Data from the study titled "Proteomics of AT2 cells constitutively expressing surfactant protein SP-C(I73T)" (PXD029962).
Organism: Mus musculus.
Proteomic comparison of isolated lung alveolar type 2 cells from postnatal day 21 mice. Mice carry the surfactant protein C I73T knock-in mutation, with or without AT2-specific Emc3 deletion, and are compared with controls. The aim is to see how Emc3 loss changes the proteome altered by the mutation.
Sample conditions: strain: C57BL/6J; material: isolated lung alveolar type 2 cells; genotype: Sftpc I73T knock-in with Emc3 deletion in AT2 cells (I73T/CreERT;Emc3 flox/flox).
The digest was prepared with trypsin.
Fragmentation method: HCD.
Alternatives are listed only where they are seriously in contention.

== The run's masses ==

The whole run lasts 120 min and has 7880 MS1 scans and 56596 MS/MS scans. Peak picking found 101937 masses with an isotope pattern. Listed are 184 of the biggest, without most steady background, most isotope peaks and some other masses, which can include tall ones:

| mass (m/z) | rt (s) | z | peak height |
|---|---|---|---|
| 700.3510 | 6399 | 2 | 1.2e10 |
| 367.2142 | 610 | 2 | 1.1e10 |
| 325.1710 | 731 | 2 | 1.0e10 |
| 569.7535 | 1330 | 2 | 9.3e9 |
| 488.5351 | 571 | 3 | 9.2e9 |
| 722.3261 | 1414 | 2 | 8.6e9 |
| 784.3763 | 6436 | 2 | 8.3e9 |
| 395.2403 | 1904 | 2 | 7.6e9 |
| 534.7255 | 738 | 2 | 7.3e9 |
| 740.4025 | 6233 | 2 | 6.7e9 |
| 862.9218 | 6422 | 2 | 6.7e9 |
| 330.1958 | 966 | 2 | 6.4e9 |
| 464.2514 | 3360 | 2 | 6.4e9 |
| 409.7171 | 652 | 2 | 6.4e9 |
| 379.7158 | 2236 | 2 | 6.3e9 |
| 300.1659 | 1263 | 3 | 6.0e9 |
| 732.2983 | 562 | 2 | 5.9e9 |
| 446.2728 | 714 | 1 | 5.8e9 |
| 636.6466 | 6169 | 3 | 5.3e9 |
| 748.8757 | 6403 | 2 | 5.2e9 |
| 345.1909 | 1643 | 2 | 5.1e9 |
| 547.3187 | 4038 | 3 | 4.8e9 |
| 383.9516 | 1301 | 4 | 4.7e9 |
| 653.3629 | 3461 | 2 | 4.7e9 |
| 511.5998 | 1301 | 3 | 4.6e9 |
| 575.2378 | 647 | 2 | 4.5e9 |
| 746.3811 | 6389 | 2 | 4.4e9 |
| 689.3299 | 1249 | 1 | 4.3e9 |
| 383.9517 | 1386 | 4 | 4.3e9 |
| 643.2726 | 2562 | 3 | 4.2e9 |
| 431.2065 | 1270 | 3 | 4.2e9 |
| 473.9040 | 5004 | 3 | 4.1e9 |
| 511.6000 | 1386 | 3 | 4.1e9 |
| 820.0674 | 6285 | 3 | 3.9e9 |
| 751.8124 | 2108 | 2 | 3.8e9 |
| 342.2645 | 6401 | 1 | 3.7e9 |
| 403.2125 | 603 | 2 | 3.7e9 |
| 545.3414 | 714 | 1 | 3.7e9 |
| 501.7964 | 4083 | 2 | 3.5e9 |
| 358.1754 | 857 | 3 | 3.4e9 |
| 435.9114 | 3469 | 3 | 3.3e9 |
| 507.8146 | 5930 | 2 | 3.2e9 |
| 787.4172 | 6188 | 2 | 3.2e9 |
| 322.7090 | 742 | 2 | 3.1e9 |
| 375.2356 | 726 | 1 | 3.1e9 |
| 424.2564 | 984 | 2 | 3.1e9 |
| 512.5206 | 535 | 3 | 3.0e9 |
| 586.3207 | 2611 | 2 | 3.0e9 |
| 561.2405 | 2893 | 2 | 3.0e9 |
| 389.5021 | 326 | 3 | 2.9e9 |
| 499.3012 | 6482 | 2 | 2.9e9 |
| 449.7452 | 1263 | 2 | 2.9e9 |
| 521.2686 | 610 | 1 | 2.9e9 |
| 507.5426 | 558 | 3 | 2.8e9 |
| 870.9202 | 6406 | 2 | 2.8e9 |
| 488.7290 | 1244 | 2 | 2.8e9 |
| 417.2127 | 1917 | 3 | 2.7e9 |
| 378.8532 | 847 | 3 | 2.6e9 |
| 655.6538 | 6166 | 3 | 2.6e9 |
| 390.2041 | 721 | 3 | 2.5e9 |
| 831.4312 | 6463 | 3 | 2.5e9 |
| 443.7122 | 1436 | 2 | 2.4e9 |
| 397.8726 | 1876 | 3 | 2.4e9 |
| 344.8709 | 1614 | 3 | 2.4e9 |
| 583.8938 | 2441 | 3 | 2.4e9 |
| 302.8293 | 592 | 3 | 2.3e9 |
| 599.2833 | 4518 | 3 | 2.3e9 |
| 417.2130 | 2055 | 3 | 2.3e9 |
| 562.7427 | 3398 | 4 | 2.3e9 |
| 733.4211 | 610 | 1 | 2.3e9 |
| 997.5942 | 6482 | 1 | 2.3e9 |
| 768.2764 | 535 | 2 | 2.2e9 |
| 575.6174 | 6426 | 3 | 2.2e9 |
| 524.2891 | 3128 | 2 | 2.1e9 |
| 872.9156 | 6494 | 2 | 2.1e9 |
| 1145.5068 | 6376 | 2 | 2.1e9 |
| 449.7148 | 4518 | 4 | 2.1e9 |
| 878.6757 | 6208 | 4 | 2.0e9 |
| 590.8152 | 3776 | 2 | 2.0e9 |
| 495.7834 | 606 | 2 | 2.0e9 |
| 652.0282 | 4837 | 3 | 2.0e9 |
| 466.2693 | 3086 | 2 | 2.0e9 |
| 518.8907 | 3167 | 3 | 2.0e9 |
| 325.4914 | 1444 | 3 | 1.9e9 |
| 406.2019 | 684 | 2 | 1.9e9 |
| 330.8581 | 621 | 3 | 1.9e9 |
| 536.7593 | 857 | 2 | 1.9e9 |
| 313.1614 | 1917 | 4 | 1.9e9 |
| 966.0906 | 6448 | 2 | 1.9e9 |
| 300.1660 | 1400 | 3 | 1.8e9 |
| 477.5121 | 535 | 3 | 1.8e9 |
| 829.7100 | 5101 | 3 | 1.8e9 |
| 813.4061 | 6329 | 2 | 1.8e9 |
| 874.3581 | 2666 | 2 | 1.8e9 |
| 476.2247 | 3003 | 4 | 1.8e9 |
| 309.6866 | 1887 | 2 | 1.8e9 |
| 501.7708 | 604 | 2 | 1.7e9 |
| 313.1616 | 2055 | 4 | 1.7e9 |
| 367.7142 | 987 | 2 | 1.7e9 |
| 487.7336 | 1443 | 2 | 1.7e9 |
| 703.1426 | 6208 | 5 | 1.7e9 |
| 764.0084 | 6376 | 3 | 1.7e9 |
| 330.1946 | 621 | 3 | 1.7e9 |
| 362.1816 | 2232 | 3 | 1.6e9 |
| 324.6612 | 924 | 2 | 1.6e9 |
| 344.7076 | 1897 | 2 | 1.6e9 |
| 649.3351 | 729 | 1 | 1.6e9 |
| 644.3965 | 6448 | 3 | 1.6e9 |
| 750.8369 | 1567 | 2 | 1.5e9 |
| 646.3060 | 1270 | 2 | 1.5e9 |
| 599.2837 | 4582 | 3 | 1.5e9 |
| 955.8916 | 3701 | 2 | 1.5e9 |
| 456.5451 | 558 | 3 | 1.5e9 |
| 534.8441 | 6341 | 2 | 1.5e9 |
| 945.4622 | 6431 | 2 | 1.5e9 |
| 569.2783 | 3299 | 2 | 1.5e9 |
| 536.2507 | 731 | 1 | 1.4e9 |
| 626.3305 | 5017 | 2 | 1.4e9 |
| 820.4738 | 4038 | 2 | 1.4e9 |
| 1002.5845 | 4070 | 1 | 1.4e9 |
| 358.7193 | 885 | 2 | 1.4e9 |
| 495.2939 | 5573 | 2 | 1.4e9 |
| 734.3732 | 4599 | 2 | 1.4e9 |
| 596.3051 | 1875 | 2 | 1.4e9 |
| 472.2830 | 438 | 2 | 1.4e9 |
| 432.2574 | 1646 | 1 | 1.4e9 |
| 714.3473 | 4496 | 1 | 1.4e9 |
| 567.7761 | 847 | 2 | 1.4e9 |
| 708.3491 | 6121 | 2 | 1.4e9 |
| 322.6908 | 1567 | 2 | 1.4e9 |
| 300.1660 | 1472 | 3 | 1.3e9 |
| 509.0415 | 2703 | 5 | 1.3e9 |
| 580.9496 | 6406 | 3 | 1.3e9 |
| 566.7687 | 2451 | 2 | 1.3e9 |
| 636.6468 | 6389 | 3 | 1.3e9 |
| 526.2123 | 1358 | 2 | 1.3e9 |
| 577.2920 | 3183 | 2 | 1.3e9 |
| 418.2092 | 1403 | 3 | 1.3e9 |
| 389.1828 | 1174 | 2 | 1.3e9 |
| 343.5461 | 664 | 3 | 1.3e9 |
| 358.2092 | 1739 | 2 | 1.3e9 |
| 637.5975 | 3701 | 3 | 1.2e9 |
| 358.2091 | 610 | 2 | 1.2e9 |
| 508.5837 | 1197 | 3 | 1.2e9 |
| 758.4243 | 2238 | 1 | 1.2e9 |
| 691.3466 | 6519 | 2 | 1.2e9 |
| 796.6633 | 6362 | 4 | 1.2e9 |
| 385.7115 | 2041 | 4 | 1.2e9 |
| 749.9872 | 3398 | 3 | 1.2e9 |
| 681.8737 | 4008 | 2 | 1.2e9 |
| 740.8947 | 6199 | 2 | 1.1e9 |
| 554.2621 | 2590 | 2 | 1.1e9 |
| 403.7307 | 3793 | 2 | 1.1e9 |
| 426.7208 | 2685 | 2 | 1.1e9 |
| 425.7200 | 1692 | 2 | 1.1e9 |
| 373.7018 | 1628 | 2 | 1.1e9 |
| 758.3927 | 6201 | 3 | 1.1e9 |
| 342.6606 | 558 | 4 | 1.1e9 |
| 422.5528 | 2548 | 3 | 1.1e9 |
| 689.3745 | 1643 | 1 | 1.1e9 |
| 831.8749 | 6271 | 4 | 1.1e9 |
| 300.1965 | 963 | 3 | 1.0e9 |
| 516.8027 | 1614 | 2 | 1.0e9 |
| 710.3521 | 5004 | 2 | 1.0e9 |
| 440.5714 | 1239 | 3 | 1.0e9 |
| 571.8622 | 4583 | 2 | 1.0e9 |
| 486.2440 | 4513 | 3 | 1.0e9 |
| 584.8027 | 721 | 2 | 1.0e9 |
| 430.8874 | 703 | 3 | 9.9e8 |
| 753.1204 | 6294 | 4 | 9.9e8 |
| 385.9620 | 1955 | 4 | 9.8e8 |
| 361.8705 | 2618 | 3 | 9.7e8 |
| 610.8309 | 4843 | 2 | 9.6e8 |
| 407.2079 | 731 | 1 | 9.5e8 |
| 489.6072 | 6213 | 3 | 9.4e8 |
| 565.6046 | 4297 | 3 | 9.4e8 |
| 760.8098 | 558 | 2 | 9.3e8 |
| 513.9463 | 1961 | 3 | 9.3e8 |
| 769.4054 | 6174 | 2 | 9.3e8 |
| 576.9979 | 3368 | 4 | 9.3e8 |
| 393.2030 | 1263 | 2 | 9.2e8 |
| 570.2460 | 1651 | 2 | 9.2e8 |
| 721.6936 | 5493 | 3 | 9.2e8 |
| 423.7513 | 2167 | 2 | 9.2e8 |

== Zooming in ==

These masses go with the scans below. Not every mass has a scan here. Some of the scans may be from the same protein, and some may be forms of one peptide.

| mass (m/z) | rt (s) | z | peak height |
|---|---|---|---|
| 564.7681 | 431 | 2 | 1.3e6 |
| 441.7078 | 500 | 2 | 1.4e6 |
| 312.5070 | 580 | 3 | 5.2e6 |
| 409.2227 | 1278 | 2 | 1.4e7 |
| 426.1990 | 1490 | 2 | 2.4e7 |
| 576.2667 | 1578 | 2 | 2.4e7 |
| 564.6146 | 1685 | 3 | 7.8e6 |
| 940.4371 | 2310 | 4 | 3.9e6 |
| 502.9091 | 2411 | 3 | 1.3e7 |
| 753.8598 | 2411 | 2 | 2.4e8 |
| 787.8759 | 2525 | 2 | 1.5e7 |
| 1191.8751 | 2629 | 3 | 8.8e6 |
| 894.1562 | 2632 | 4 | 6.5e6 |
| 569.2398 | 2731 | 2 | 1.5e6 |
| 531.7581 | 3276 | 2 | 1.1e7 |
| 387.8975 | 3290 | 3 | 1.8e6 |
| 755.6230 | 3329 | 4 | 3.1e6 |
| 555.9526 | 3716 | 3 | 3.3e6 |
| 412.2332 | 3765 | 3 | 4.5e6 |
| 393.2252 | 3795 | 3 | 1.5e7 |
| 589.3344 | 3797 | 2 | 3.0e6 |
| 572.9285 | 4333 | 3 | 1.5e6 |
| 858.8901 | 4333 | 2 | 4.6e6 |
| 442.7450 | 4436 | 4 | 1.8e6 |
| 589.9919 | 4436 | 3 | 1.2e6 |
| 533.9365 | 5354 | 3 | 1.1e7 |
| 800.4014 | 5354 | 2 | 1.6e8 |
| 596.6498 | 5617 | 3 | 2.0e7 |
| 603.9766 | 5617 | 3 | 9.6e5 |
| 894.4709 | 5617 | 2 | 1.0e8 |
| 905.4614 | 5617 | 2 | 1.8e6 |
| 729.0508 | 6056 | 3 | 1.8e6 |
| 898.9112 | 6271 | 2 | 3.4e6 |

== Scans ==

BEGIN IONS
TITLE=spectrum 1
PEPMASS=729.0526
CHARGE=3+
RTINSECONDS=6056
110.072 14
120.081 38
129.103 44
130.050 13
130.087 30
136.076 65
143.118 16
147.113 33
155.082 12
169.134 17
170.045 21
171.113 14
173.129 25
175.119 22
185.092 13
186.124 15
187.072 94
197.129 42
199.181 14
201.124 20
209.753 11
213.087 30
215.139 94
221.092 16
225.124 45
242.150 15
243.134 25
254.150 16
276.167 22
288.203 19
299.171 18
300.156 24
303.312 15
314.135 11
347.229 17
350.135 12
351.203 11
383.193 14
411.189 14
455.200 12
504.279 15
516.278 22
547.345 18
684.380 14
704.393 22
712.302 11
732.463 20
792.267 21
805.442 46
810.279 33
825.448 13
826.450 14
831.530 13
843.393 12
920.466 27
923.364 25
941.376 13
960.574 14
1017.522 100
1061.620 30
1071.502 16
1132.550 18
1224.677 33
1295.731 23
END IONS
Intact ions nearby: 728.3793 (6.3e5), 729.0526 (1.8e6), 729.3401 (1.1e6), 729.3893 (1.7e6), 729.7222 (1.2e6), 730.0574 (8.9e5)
Peptide candidates:
#1 ELGEYGLQAYTEVK[Carbamidomethyl]TVTVK	fairly high
Protein: Aldehyde dehydrogenase, mitochondrial (Aldh2, P47738)
Peaks accounted for:
a2: 215.139
Y immonium: 136.076
b2-18: 225.124
y1-18: 129.103
y1: 147.113
y10: 1224.677
y1-17: 130.087
y9: 1061.620
b2: 243.134
b3: 300.156
y11: 1295.731
y6: 732.463
y5: 547.345
int. GLQ: 299.171
y3: 347.229
b4-18: 411.189
y8: 960.574
y7: 831.530
int. GEY: 350.135

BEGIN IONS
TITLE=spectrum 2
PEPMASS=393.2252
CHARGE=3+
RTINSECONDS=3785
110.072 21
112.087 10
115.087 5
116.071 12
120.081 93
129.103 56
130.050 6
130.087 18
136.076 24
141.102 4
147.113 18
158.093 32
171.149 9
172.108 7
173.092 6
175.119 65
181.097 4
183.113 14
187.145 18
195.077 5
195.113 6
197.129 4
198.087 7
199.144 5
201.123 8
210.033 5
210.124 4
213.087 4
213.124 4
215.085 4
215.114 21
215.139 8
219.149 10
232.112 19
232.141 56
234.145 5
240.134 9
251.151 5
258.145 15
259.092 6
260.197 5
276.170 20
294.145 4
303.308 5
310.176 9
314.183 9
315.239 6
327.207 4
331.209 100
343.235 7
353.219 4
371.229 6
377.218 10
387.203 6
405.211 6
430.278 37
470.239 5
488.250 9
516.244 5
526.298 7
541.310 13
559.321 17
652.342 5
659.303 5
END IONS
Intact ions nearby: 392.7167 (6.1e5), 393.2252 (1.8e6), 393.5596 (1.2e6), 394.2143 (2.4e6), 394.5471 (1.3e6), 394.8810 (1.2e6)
Peptide candidates:
#1 FKTIEEVVGR	high
Protein: Aldehyde dehydrogenase, mitochondrial (Aldh2, P47738)
Peaks accounted for:
y3: 331.209
F immonium: 120.081
y1: 175.119
y2: 232.141
y4: 430.278
y1-17: 158.093
y2-17: 215.114
b2: 276.170
int. TI-28: 187.145
y5: 559.321
y5-18: 541.310
b3: 377.218
R-17 immonium: 112.087
b5(2+): 310.176
int. VV-28: 171.149
y3-17: 314.183
int. TI: 215.139
int. KTI: 343.235
int. EE: 259.092
int. VV: 199.144
int. TI-18: 197.129

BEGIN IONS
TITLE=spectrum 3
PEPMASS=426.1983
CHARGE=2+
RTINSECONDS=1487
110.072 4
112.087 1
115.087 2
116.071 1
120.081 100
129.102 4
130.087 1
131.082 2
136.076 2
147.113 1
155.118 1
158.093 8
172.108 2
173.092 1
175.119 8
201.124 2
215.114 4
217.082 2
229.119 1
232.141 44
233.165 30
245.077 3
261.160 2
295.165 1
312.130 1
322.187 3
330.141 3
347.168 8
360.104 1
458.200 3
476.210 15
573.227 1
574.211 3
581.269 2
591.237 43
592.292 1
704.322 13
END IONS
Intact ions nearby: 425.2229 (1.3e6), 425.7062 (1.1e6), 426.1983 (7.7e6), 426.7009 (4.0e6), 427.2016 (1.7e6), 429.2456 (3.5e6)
Peptide candidates:
#1 FLDEDGR	high
Protein: Cytochrome P450 2S1 (Cyp2s1, Q9DBX6)
Peaks accounted for:
F immonium: 120.081
y2: 232.141
y5: 591.237
a2: 233.165
y4: 476.210
y6: 704.322
y1: 175.119
y3: 347.168
y1-17: 158.093
y2-17: 215.114
y4-18: 458.200
y5-17: 574.211
y3-17: 330.141
int. DE: 245.077
b2: 261.160
int. DE-28: 217.082
int. LD-28: 201.124
int. DED: 360.104
int. LD: 229.119
y5-18: 573.227
R-17 immonium: 112.087

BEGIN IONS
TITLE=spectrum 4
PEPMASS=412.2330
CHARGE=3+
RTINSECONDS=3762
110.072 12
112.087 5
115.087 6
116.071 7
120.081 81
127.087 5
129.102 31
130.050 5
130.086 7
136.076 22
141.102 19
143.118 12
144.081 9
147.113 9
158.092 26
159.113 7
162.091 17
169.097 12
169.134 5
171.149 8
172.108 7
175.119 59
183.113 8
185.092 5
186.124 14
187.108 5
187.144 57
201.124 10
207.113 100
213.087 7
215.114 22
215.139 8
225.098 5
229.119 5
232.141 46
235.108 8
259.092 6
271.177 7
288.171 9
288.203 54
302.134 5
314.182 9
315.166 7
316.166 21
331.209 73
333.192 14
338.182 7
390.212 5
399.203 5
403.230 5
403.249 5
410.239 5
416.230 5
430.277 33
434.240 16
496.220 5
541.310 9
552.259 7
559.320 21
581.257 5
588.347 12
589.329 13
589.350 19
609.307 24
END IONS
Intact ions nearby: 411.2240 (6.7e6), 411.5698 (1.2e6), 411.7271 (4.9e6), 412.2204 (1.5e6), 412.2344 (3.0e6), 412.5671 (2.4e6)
Peptide candidates:
#1 [Carbamidomethyl]-FKTIEEVVGR	low
#2 FK[Carbamidomethyl]TIEEVVGR	very low
The fragments leave the site open.
Protein: Aldehyde dehydrogenase, mitochondrial (Aldh2, P47738), if the peptide is right
Peaks accounted for, taking the likeliest candidate:
F immonium: 120.081
y3: 331.209
y1: 175.119
int. TI-28: 187.144
y2: 232.141
y4: 430.277
y1-17: 158.092
y2-17: 215.114
b2-17: 316.166
y5: 559.320
b3: 434.240
b2: 333.192
int. EV-28: 201.124
y5-18: 541.310
y3-17: 314.182
int. TI: 215.139
int. EE: 259.092
int. EV: 229.119
R-17 immonium: 112.087
b3-18: 416.230

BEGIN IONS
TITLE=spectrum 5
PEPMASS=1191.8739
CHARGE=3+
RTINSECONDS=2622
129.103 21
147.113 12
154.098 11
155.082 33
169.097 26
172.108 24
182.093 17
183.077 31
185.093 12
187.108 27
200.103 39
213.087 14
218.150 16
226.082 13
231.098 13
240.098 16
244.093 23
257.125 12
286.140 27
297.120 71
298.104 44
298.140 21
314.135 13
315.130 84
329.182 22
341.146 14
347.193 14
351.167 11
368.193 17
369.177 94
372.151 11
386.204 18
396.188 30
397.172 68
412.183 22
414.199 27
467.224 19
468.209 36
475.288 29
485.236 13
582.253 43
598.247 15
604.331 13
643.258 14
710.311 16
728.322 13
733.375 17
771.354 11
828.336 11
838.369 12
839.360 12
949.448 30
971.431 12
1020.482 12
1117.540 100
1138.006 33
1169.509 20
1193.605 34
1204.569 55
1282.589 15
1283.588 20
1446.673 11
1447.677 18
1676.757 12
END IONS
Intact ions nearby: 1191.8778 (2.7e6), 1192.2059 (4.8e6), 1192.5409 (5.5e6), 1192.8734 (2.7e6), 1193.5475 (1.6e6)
Peptide candidates:
#1 QADVADQQTTELPAENGETENQSPASEEEKEAK	high
Protein: Non-histone chromosomal protein HMG-14 (Hmgn1, P18608)
Peaks accounted for:
y10: 1117.540
b3: 315.130
b3-18: 297.120
b4-17: 397.172
y11: 1204.569
b3-17: 298.104
b6-18: 582.253
b2: 200.103
b5-17: 468.209
b2-17: 183.077
y8: 949.448
b4-18: 396.188
y4: 475.288
int. ADV: 286.140
b4: 414.199
int. PA: 169.097
a2: 172.108
int. DQ: 244.093
y3-18: 329.182
int. PAEN: 412.183
int. PAE: 298.140
y1-18: 129.103
b12-17: 1283.588
b11-18: 1169.509
b5-18: 467.224
a4: 386.204
y13 isotope: 1447.677
y6: 733.375
b2-18: 182.093
b7-18: 710.311
y2: 218.150
b12-18: 1282.589
int. PAENGE: 598.247
y3: 347.193
int. TE-18: 213.087
int. PASEEE: 643.258
b7: 728.322
int. TE: 231.098
y5: 604.331
b5: 485.236
b8-17: 839.360
y1: 147.113
int. SP: 185.093
int. QQ: 257.125
b8-18: 838.369
y15: 1676.757
y9: 1020.482
int. DQQ: 372.151
y13: 1446.673

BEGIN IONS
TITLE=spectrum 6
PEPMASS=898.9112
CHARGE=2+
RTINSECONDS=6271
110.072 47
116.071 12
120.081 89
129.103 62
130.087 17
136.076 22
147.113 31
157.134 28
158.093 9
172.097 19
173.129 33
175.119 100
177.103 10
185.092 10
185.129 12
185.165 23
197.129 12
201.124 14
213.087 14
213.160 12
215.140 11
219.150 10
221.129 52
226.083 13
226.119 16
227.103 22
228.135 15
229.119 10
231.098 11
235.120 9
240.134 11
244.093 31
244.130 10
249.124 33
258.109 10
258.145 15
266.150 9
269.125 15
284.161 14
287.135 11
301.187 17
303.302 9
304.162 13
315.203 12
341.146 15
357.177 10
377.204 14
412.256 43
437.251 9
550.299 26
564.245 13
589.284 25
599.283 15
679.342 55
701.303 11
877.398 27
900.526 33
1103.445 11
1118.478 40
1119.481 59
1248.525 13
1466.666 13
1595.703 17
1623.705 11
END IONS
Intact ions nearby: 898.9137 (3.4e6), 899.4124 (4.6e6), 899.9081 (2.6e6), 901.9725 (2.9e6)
Peptide candidates:
#1 TFVQENVYDEFVER with a sodium ion in place of a proton (+21.982 Da); the site is not settled	very low
Protein: Aldehyde dehydrogenase, mitochondrial (Aldh2, P47738), if the peptide is right
Peaks accounted for:
y1: 175.119
F immonium: 120.081
y5: 679.342
a2: 221.129
b9: 1118.478
b2: 249.124
y4: 550.299
Y immonium: 136.076
y2: 304.162
y2-17: 287.135
y1-17: 158.093

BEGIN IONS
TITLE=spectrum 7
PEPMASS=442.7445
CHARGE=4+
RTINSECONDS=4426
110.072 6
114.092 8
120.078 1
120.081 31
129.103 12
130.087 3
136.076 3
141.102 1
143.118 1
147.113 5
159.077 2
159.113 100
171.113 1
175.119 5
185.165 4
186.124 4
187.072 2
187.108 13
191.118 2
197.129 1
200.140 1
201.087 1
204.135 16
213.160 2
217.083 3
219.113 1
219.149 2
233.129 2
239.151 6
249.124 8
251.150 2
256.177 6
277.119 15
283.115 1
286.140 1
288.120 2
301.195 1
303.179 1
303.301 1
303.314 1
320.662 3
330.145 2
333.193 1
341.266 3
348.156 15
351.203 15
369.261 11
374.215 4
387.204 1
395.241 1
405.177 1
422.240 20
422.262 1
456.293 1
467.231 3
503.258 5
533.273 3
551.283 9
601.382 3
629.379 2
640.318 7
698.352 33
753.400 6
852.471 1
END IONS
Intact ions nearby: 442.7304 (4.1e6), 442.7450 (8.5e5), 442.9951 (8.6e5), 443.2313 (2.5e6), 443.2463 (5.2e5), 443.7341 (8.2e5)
Peptide candidates:
#1 VRLPYTDAVLHEAQR	high
Protein: Cytochrome P450 2S1 (Cyp2s1, Q9DBX6)
Peaks accounted for:
b3: 369.261
y5: 640.318
H immonium: 110.072
b2: 256.177
y6: 753.400
b2-17: 239.151
y4: 503.258
y1: 175.119
y3: 374.215
a5: 601.382
Y immonium: 136.076
a3: 341.266
y5(2+): 320.662
b5: 629.379
y2: 303.179
y7: 852.471
b2-17(2+): 120.078

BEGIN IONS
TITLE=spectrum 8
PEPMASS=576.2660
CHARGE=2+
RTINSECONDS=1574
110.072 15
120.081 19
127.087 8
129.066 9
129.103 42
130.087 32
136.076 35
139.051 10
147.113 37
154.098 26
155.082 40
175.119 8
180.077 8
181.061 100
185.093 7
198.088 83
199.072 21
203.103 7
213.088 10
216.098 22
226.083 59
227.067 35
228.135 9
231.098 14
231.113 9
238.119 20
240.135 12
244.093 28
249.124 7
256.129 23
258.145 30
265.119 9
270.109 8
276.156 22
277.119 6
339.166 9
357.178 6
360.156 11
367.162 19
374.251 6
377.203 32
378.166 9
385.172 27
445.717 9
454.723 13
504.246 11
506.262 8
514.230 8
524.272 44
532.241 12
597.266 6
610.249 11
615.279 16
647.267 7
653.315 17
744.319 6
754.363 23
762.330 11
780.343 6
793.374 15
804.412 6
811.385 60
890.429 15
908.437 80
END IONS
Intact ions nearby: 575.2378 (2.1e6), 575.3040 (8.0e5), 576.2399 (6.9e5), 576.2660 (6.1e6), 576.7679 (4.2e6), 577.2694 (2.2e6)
Peptide candidates:
#1 QDPGTEFTEK	high
Protein: Cytochrome P450 2S1 (Cyp2s1, Q9DBX6)
Peaks accounted for:
y8: 908.437
y7: 811.385
b2-18: 226.083
y4: 524.272
y1-18: 129.103
int. PG: 155.082
y1: 147.113
b2-17: 227.067
y1-17: 130.087
y3: 377.203
y2-18: 258.145
b2: 244.093
int. PGTE: 385.172
y6: 754.363
int. PGT: 256.129
a2: 216.098
y2: 276.156
int. PGT-18: 238.119
F immonium: 120.081
y5: 653.315
y7-18: 793.374
y8-18: 890.429
int. TE: 231.098
y8(2+): 454.723
int. PGTEF: 532.241
int. TEF-18: 360.156
b6-18: 610.249
int. DP: 213.088
y8-18(2+): 445.717
int. FT-18: 231.113
int. TEF: 378.166
y4-18: 506.262
int. DPG: 270.109
int. PG-28: 127.087
int. TE-28: 203.103
int. DP-28: 185.093
int. FT: 249.124
int. EF: 277.119

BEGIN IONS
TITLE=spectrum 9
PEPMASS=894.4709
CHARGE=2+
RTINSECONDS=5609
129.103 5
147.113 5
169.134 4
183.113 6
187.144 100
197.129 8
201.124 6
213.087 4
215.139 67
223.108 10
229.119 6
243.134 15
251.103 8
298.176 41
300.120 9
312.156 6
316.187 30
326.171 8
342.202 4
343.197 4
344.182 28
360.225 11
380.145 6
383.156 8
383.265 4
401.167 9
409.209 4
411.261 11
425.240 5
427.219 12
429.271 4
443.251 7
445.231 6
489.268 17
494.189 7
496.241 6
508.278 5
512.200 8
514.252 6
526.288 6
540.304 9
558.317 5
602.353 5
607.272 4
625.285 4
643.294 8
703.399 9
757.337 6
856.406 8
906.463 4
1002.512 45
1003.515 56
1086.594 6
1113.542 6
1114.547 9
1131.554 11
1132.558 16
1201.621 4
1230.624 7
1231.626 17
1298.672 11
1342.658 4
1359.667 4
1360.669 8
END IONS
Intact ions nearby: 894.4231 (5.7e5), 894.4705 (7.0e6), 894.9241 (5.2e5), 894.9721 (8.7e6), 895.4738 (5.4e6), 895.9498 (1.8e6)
Peptide candidates:
#1 TITLEVEPSDTIENVK	high
Protein: Ubiquitin-ribosomal protein eS31 fusion protein (Rps27a, P62983) (or a close relative)
Peaks accounted for:
a2: 187.144
b2: 215.139
y9 isotope: 1003.515
y9: 1002.512
b3-18: 298.176
b3: 316.187
int. TLE: 344.182
y4: 489.268
int. LE: 243.134
b4-18: 411.261
y3: 360.225
y10: 1131.554
y6: 703.399
b5-18: 540.304
int. PSDT: 401.167
int. PSD: 300.120
int. VEP: 326.171
int. PSDTIE: 643.294
b2-18: 197.129
int. TLEV: 443.251
y11: 1230.624
int. EV-28: 201.124
y10-18: 1113.542
int. EV: 229.119
int. PSDTI: 514.252
y1: 147.113
b5: 558.317
y5: 602.353
y1-18: 129.103
int. LEV: 342.202
y12: 1359.667
b4: 429.271
y3-17: 343.197

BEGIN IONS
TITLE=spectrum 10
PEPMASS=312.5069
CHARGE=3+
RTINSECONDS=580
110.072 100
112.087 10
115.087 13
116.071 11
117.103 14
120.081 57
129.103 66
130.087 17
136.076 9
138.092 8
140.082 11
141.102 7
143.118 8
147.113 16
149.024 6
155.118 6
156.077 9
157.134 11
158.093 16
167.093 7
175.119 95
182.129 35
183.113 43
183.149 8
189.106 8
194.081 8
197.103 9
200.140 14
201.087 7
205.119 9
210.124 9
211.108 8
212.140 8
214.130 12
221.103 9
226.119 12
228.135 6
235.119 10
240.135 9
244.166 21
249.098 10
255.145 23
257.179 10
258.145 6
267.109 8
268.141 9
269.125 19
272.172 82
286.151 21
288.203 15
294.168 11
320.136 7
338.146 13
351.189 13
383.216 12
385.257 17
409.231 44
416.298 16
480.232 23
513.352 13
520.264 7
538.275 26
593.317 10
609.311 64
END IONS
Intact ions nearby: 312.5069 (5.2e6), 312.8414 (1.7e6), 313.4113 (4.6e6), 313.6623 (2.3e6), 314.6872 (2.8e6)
Peptide candidates:
#1 VQVAEHPR	high
Protein: N-acetylgalactosamine kinase (Galk2, Q68FH4)
Peaks accounted for:
H immonium: 110.072
y1: 175.119
y2: 272.172
y5: 609.311
y3: 409.231
y4: 538.275
y2-17: 255.145
y1-17: 158.093
a2: 200.140
int. AEH: 338.146
R-17 immonium: 112.087
int. EH-18: 249.098
int. HP: 235.119
b2-18: 210.124
y3(2+): 205.119
int. EH: 267.109
b2-17: 211.108
y4-18: 520.264
int. AEH-18: 320.136
int. AE: 201.087
b2: 228.135

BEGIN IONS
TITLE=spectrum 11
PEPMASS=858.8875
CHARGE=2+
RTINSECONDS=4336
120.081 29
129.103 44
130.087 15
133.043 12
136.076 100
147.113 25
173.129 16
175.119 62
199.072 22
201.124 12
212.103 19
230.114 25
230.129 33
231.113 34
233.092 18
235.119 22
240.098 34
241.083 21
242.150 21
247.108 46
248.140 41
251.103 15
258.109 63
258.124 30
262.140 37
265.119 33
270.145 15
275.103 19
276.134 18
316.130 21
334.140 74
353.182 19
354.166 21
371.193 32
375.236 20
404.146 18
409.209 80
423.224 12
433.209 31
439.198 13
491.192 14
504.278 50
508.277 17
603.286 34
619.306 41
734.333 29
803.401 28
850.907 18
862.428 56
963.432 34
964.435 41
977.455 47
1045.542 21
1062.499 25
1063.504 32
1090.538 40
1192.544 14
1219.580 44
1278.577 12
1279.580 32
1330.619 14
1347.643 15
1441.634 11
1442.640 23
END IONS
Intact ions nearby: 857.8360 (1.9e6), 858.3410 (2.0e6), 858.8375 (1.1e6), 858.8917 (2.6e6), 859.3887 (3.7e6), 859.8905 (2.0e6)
Peptide candidates:
#1 QFYSEVC[Carbamidomethyl]SLGQQDR	high
Protein: CDP-diacylglycerol--glycerol-3-phosphate 3-phosphatidyltransferase, mitochondrial (Pgs1, Q8BHF7)
Peaks accounted for:
Y immonium: 136.076
y1: 175.119
a2: 248.140
y8 isotope: 964.435
y5: 603.286
y8: 963.432
y9 isotope: 1063.504
b2-18: 258.124
F immonium: 120.081
y7: 803.401
y9: 1062.499
b2: 276.134
b3: 439.198
y11: 1278.577
C(cam) immonium: 133.043
y12: 1441.634

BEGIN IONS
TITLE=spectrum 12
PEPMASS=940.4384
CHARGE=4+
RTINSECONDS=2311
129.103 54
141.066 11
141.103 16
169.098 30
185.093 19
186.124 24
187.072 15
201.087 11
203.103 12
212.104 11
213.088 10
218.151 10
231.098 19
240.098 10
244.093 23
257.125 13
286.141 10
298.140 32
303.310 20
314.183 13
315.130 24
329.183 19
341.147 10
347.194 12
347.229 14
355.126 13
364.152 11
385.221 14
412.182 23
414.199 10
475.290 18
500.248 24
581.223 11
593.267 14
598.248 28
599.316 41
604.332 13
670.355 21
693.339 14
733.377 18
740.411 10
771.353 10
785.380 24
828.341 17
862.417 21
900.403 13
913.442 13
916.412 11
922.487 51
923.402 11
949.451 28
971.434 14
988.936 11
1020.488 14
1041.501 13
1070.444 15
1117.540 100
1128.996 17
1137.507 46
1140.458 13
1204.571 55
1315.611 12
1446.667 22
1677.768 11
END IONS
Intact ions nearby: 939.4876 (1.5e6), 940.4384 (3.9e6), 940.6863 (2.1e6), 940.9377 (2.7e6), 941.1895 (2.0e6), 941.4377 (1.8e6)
Against scan 5, this peptide measures about 185.12 Da heavier. The peaks in common include scan 5's y4, y5, y6, y8, y9, y10, y11 and y13. Shifted by that mass: that scan's b2 to 385.221 (b4 here), b3 to 500.248 (b5 here), b4 to 599.316 (b6 here), b5 to 670.355 (b7 here), b7 to 913.442 (b9 here).
Peptide candidates:
#1 GKQADVADQQTTELPAENGETENQSPASEEEKEAK	high
Protein: Non-histone chromosomal protein HMG-14 (Hmgn1, P18608)
Peaks accounted for:
y10: 1117.540
y11: 1204.571
y1-18: 129.103
y21(2+): 1137.507
b6: 599.316
int. PAE: 298.140
b2-17: 169.098
y8: 949.451
int. PAENGE: 598.248
b5: 500.248
int. QAD: 315.130
b2: 186.124
b8: 785.380
int. PAEN: 412.182
int. DQ: 244.093
y13: 1446.667
b7: 670.355
y7: 862.417
int. SP: 185.093
int. TE: 231.098
y3-18: 329.183
y4: 475.290
y6: 733.377
y21-17(2+): 1128.996
int. AD: 187.072
y9: 1020.488
b4: 385.221
b10: 1041.501
b9: 913.442
b3: 314.183
y5: 604.332
int. QQ: 257.125
int. TT: 203.103
y12-17: 1315.611
y3: 347.194
y18(2+): 988.936
y17-17(2+): 923.402
int. AE: 201.087
int. TE-18: 213.088
int. QADV: 414.199
int. ADV: 286.141
y2: 218.151

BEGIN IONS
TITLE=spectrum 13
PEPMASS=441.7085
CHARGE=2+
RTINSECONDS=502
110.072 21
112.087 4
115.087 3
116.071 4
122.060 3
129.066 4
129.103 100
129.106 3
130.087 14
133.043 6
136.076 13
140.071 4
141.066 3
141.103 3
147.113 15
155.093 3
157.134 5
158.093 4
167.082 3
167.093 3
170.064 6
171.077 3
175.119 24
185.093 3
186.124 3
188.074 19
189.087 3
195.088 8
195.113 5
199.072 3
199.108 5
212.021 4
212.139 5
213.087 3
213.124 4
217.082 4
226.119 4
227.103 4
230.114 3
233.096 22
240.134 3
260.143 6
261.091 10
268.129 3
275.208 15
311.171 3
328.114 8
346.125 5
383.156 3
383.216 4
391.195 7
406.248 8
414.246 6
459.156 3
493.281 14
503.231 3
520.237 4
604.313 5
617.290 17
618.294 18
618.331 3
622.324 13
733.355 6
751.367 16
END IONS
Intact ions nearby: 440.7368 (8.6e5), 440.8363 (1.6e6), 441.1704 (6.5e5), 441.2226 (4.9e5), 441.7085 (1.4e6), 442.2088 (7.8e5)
Peptide candidates:
#1 MEESMKK	high
Protein: Heterogeneous nuclear ribonucleoprotein M (Hnrnpm, Q9D0E1)
Peaks accounted for:
y1-18: 129.103
a2: 233.096
y6: 751.367
y1: 147.113
y2: 275.208
y1-17: 130.087
y4: 493.281
y5: 622.324
b2: 261.091
y3: 406.248
int. EES-18: 328.114
y6-18: 733.355
y5-18: 604.313
int. EES: 346.125
b4-18: 459.156

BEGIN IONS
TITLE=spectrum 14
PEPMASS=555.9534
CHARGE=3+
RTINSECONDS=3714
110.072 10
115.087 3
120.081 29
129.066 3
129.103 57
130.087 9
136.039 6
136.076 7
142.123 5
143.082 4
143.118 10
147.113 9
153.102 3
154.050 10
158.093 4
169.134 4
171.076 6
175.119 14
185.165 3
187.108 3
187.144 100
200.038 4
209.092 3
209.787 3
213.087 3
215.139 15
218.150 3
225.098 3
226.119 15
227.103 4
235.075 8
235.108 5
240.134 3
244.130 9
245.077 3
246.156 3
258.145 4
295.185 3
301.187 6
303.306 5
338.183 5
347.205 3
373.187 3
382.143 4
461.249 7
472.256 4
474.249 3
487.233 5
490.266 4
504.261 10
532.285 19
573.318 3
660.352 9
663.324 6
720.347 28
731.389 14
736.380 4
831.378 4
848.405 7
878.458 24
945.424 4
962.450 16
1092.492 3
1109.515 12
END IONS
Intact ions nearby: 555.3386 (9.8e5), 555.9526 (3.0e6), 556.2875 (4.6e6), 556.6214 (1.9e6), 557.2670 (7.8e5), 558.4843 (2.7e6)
Peptide candidates:
#1 TLVDKFNQGMANTAR	high
Protein: Protein disulfide isomerase Creld2 (Creld2, Q9CYA0)
Peaks accounted for:
a2: 187.144
F immonium: 120.081
y7: 720.347
y5: 532.285
y9: 962.450
b2: 215.139
y1: 175.119
y10: 1109.515
int. DK: 244.130
y4: 461.249
y8: 848.405
y6: 663.324
int. VDKF: 490.266
y1-17: 158.093
y8-17: 831.378
y9-17: 945.424
y3: 347.205
y2: 246.156
y10-17: 1092.492

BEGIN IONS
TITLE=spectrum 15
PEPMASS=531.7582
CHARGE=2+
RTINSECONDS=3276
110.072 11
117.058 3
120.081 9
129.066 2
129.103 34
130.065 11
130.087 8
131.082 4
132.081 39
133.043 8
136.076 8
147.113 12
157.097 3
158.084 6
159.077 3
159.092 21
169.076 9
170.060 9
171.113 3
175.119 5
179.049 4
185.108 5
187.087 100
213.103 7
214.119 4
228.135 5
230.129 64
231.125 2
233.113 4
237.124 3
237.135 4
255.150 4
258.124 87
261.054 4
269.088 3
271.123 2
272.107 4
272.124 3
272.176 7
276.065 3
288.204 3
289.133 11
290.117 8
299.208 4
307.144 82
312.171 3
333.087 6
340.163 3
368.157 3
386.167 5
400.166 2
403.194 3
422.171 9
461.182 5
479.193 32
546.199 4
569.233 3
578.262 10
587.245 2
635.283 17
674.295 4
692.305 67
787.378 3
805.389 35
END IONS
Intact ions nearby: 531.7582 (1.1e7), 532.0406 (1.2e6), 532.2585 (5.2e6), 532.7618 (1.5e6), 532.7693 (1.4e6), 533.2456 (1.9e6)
Peptide candidates:
#1 AWIGGVGDC[Carbamidomethyl]K	high
Protein: Branched-chain-amino-acid aminotransferase, mitochondrial (Bcat2, O35855)
Peaks accounted for:
b2: 258.124
y2: 307.144
y7: 692.305
a2: 230.129
y8: 805.389
y1-18: 129.103
y4: 479.193
W immonium: 159.092
y6: 635.283
y1: 147.113
y2-18: 289.133
y5: 578.262
y3: 422.171
y2-17: 290.117
y1-17: 130.087
C(cam) immonium: 133.043
int. GDC[Carbamidomethyl]: 333.087
int. IGG: 228.135
y4-18: 461.182
y7-18: 674.295
int. GGV: 214.119
y8-18: 787.378
int. IG: 171.113
int. DC[Carbamidomethyl]: 276.065
int. VGD: 272.124
y8(2+): 403.194
int. GV: 157.097

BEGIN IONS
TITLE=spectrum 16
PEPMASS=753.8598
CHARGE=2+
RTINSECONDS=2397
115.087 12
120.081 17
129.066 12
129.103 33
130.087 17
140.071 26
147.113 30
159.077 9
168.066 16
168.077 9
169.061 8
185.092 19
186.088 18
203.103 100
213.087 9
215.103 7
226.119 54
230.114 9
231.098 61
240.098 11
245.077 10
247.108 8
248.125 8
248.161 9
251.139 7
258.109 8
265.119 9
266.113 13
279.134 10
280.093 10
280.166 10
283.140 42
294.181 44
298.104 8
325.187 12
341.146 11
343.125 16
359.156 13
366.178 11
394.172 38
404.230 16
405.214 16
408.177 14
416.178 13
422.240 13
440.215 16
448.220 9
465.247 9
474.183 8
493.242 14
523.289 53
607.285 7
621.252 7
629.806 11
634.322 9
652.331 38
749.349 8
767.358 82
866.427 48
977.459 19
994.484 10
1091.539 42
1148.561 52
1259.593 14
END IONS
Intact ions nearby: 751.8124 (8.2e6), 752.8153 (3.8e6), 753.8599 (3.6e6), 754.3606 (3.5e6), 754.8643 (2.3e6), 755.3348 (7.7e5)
Peptide candidates:
#1 TEQGPQVDETQFK	high
Protein: Aldehyde dehydrogenase, mitochondrial (Aldh2, P47738)
Peaks accounted for:
a2: 203.103
y6: 767.358
b2: 231.098
int. PQ: 226.119
y4: 523.289
y10: 1148.561
y7: 866.427
y2: 294.181
int. QGP: 283.140
y9: 1091.539
y5: 652.331
y1-18: 129.103
y1: 147.113
y8-17: 977.459
int. QG: 186.088
y1-17: 130.087
F immonium: 120.081
int. PQVD: 440.215
y3-17: 405.214
y3-18: 404.230
y11-17: 1259.593
b4: 416.178
b3: 359.156
y3: 422.240
int. PQV: 325.187
y11-18(2+): 629.806
b3-18: 341.146
int. EQ-18: 240.098
y8: 994.484
int. DE: 245.077
b2-18: 213.087
y5-18: 634.322
int. TQ: 230.114
y6-18: 749.349
int. EQ: 258.109
int. DETQ: 474.183
int. VD: 215.103

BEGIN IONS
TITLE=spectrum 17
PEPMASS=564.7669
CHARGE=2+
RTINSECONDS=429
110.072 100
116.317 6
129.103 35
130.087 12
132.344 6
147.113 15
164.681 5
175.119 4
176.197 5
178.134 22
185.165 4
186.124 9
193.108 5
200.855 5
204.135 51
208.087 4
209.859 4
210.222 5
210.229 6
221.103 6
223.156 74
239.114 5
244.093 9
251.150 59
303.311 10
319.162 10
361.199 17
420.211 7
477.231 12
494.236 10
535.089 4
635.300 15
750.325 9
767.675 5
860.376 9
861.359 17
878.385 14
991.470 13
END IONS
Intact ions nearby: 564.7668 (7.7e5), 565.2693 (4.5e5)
Peptide candidates:
#1 HLQDASGTDGK	high
Protein: Protein GPR108 (Gpr108, Q91WD0)
Peaks accounted for:
H immonium: 110.072
a2: 223.156
b2: 251.150
y2: 204.135
y1-18: 129.103
y9-17: 861.359
b3-18: 361.199
y1: 147.113
y7: 635.300
y9: 878.385
y10: 991.470
y5: 477.231
y1-17: 130.087
y3: 319.162
b4: 494.236
y8: 750.325
y9-18: 860.376
int. QD: 244.093
y2-18: 186.124
y4: 420.211

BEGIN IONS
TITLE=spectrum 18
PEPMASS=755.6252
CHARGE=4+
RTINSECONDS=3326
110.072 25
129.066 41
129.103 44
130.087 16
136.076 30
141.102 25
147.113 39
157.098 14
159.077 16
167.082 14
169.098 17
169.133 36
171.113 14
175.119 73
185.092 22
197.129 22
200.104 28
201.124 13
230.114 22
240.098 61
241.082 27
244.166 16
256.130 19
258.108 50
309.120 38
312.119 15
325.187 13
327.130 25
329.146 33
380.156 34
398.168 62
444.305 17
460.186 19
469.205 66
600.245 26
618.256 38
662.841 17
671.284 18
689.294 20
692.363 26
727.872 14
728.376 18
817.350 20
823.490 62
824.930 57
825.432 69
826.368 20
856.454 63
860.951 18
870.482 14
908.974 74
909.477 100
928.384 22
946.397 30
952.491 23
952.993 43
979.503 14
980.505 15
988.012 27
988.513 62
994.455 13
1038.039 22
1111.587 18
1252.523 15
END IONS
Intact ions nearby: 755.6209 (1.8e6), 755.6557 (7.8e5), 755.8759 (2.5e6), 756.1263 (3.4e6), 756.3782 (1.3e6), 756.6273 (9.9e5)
Peptide candidates:
#1 EQSAAMAQEVASPAPVQGNQSDIHELRR	fairly high
Protein: Keratin, type I cytoskeletal 23 (Krt23, Q99PS0) (or a close relative), a common contaminant
Peaks accounted for:
y16(2+) isotope: 909.477
y16(2+): 908.974
y1: 175.119
y14(2+) isotope: 825.432
b5-18: 469.205
b4-18: 398.168
y18(2+) isotope: 988.513
y6: 823.490
b2-18: 240.098
y14(2+): 824.930
b2: 258.108
y17(2+) isotope: 952.993
b6: 618.256
int. PV-28: 169.133
int. AQE: 329.146
b9: 946.397
int. AQ: 200.104
y18(2+): 988.012
b2-17: 241.082
b6-18: 600.245
b3-18: 327.130
int. PA-28: 141.102
H immonium: 110.072
y17(2+): 952.491
a2: 230.114
b9-18: 928.384
int. SP: 185.092
int. PV: 197.129
b8: 817.350
b7: 689.294
int. ASP: 256.130
int. MAQE: 460.186
b7-18: 671.284
y3: 444.305
int. PA: 169.098
y11(2+): 662.841
int. SA: 159.077
int. SP-28: 157.098
int. VA: 171.113
int. SP-18: 167.082
y18-17(2+): 979.503
int. PVQ: 325.187

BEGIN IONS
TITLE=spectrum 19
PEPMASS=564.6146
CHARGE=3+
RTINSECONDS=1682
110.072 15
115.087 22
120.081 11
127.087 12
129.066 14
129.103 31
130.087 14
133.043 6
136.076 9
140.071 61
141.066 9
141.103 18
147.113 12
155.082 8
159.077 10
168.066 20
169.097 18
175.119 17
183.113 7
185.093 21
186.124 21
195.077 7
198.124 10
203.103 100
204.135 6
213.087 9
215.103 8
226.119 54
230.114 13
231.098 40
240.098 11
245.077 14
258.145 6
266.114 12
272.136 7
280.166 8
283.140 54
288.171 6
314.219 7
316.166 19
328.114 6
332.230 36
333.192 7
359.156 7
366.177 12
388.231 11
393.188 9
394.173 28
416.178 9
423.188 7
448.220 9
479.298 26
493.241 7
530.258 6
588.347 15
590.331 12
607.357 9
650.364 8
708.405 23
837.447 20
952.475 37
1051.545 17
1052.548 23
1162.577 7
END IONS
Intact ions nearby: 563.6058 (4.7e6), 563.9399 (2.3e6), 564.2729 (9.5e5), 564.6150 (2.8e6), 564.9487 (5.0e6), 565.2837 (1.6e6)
Compared with scan 16, this peptide measures about 185.12 Da heavier. Shared peaks include scan 16's b2, b3, b4 and y1. Shifted by that mass: that scan's y2 to 479.298 (y3 here), y3 to 607.357 (y4 here), y4 to 708.405 (y5 here), y5 to 837.447 (y6 here), y6 to 952.475 (y7 here).
Peptide candidates:
#1 TEQGPQVDETQFK[Carbamidomethyl]K	medium
Protein: Aldehyde dehydrogenase, mitochondrial (Aldh2, P47738), if the peptide is right
Peaks accounted for:
a2: 203.103
int. QGP: 283.140
b2: 231.098
y7: 952.475
y2: 332.230
y1-18: 129.103
y3: 479.298
y5: 708.405
y8 isotope: 1052.548
y6: 837.447
y8: 1051.545
y1-17: 130.087
y1: 147.113
y4-17: 590.331
F immonium: 120.081
b4: 416.178
y4: 607.357
b2-18: 213.087
y9-17: 1162.577
y2-18: 314.219
b3: 359.156

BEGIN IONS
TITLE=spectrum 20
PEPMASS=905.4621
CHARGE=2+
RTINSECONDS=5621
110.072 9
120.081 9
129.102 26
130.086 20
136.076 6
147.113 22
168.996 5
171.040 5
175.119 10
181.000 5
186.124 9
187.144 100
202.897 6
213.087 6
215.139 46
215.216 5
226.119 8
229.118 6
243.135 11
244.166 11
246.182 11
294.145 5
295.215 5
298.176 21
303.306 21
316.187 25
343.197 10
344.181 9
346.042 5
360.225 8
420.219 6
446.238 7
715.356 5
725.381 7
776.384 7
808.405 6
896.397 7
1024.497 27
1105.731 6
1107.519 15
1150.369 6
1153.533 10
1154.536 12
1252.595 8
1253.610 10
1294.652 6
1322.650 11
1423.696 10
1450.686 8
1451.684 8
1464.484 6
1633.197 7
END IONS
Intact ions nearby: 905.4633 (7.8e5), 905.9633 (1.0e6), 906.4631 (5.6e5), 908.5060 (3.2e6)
Against scan 9, this peptide measures about 21.98 Da heavier. Recurring here: that scan's b2, b3, y1 and y3. Shifted by that mass: that scan's y6 to 725.381, y9 to 1024.497, y10 to 1153.533, y11 to 1252.595.
Peptide candidates:
#1 TITLEVEPSDTIENVK and a sodium ion in place of a proton (+21.982 Da), position not fixed by the fragments	fairly high
Protein: Ubiquitin-ribosomal protein eS31 fusion protein (Rps27a, P62983) (or a close relative)
Peaks accounted for:
a2: 187.144
b2: 215.139
y9: 1024.497
y1-18: 129.102
b3: 316.187
y1: 147.113
b3-18: 298.176
y1-17: 130.086
y10 isotope: 1154.536
int. LE: 243.135
y2: 246.182
y10: 1153.533
y3-17: 343.197
int. TLE: 344.181
b13 isotope: 1451.684
b13: 1450.686
y3: 360.225
y11: 1252.595
y6: 725.381
int. EV: 229.118

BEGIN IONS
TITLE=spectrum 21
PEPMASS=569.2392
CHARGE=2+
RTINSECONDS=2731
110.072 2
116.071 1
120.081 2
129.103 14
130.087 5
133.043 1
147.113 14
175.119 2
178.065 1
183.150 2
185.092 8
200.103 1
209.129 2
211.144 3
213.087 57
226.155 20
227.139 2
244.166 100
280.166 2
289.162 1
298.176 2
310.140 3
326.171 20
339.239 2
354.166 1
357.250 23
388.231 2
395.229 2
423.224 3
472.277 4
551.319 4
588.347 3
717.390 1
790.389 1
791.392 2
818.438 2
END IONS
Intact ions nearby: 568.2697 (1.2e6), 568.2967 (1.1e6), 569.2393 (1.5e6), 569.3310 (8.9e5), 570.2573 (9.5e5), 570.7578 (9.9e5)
Peptide candidates: none found

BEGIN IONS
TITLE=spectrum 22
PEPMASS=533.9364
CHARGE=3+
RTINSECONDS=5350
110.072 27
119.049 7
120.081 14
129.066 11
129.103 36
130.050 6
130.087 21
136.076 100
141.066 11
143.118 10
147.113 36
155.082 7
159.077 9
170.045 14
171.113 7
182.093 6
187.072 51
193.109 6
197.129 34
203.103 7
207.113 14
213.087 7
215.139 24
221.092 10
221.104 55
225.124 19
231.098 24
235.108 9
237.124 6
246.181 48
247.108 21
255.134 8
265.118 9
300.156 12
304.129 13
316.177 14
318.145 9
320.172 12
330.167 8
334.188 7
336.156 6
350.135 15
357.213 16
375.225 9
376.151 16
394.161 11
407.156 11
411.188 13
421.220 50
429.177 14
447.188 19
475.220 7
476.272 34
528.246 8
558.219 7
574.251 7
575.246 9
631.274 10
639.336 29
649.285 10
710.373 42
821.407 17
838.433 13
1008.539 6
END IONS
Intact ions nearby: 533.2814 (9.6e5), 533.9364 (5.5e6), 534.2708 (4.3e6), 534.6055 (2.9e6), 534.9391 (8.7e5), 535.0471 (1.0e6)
Relative to scan 1, the neutral mass is about 585.35 Da lighter. Recurring here: scan 1's b3 and y1. Shifted by that mass: that scan's y7 to 246.181 (y2 here), y8 to 375.225 (y3 here), y9 to 476.272 (y4 here), y10 to 639.336 (y5 here), y11 to 710.373 (y6 here).
Peptide candidates:
#1 ELGEYGLQAYTEVK	high
Protein: Aldehyde dehydrogenase, mitochondrial (Aldh2, P47738)
Peaks accounted for:
Y immonium: 136.076
int. GE: 187.072
y2: 246.181
y6: 710.373
y1-18: 129.103
y1: 147.113
y4: 476.272
y5: 639.336
a2: 215.139
int. TE: 231.098
int. YT-18: 247.108
y1-17: 130.087
b2-18: 225.124
y7-17: 821.407
int. YTE-18: 376.151
y3-18: 357.213
int. GEY: 350.135
int. AY-28: 207.113
b4-18: 411.188
y7: 838.433
b3: 300.156
y5(2+): 320.172
int. GEYG: 407.156
int. YTE: 394.161
b6-18: 631.274
int. LG-28: 143.118
int. YG: 221.092
b6: 649.285
int. AYT-18: 318.145
int. YT: 265.118
y3: 375.225
int. GE-28: 159.077
int. AY: 235.108
int. TEV: 330.167
int. TE-28: 203.103
int. LG: 171.113
int. TE-18: 213.087
b5-18: 574.251
int. AYT: 336.156
int. YT-28: 237.124
y9: 1008.539

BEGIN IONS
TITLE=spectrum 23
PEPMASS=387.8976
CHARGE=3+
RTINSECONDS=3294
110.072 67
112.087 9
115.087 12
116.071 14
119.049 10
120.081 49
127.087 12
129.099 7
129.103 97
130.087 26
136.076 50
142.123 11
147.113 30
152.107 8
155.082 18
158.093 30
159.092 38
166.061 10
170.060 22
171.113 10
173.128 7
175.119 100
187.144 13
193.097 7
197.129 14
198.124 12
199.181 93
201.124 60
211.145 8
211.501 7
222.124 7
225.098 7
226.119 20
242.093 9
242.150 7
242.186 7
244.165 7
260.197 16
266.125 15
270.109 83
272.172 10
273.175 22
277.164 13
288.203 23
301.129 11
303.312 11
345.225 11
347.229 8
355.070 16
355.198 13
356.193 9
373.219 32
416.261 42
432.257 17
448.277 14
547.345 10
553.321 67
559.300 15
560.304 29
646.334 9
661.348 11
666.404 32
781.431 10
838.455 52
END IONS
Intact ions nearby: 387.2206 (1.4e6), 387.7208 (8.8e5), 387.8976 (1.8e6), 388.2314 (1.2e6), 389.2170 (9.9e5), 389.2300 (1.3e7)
Peptide candidates:
#1 LLPGDIHQIR	high
Protein: Dedicator of cytokinesis protein 1 (Dock1, Q8BUR4)
Peaks accounted for:
y1: 175.119
a2: 199.181
int. PGD: 270.109
y4: 553.321
H immonium: 110.072
y7: 838.455
y3: 416.261
y5: 666.404
y1-17: 158.093
y2: 288.203
y4(2+): 277.164
y6: 781.431
R-17 immonium: 112.087

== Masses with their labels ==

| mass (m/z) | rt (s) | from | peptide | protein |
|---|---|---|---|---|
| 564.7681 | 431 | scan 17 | HLQDASGTDGK | Gpr108 |
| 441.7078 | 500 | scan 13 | MEESMKK | Hnrnpm |
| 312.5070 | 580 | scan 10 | VQVAEHPR | Galk2 |
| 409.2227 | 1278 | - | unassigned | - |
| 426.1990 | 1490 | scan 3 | FLDEDGR | Cyp2s1 |
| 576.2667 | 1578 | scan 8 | QDPGTEFTEK | Cyp2s1 |
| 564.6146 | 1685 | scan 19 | TEQGPQVDETQFK[Carbamidomethyl]K (uncertain) | Aldh2, if the peptide is right |
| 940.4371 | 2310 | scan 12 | GKQADVADQQTTELPAENGETENQSPASEEEKEAK | Hmgn1 |
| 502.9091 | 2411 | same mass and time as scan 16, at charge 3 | TEQGPQVDETQFK | Aldh2 |
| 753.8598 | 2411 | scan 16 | TEQGPQVDETQFK | Aldh2 |
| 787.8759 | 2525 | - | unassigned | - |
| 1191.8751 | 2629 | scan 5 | QADVADQQTTELPAENGETENQSPASEEEKEAK | Hmgn1 |
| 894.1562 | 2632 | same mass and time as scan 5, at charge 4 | QADVADQQTTELPAENGETENQSPASEEEKEAK | Hmgn1 |
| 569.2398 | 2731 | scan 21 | unassigned | - |
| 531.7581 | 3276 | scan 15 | AWIGGVGDC[Carbamidomethyl]K | Bcat2 |
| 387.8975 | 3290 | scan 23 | LLPGDIHQIR | Dock1 |
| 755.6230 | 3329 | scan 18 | EQSAAMAQEVASPAPVQGNQSDIHELRR | Krt23 (or a close relative), a contaminant |
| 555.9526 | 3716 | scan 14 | TLVDKFNQGMANTAR | Creld2 |
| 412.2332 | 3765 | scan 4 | [Carbamidomethyl]-FKTIEEVVGR (only a guess) | Aldh2, if the peptide is right |
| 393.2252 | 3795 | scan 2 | FKTIEEVVGR | Aldh2 |
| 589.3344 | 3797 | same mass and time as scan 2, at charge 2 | FKTIEEVVGR | Aldh2 |
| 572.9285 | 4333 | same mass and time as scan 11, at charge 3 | QFYSEVC[Carbamidomethyl]SLGQQDR | Pgs1 |
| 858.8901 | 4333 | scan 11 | QFYSEVC[Carbamidomethyl]SLGQQDR | Pgs1 |
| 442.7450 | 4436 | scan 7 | VRLPYTDAVLHEAQR | Cyp2s1 |
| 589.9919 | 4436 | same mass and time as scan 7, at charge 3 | VRLPYTDAVLHEAQR | Cyp2s1 |
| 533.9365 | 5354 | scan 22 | ELGEYGLQAYTEVK | Aldh2 |
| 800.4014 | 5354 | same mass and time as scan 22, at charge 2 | ELGEYGLQAYTEVK | Aldh2 |
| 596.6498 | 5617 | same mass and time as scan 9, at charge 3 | TITLEVEPSDTIENVK | Rps27a (or a close relative) |
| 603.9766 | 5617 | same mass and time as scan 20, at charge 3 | TITLEVEPSDTIENVK plus a sodium ion in place of a proton (+21.982 Da), site not determined | Rps27a (or a close relative) |
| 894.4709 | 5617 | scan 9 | TITLEVEPSDTIENVK | Rps27a (or a close relative) |
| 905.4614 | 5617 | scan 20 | TITLEVEPSDTIENVK with a sodium ion in place of a proton (+21.982 Da) (unlocalised) | Rps27a (or a close relative) |
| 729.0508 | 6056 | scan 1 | ELGEYGLQAYTEVK[Carbamidomethyl]TVTVK | Aldh2 |
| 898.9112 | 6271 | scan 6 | TFVQENVYDEFVER and a sodium ion in place of a proton (+21.982 Da), position not fixed by the fragments (only a guess) | Aldh2, if the peptide is right |

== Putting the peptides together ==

- Scans 1, 2, 16 and 22: 4 peptides of Aldehyde dehydrogenase, mitochondrial (Aldh2, P47738). These scans cover residues 358-370, 429-438 and 495-513 of its 519 residues. Scans 4, 6 and 19 may belong here too.
- Scans 3, 7 and 8: 3 peptides of Cytochrome P450 2S1 (Cyp2s1, Q9DBX6). These scans cover residues 282-291, 349-363 and 418-424 of its 501 residues.
- Scans 5 and 12: 2 peptides of Non-histone chromosomal protein HMG-14 (Hmgn1, P18608). These scans cover residues 60-94 of its 96 residues.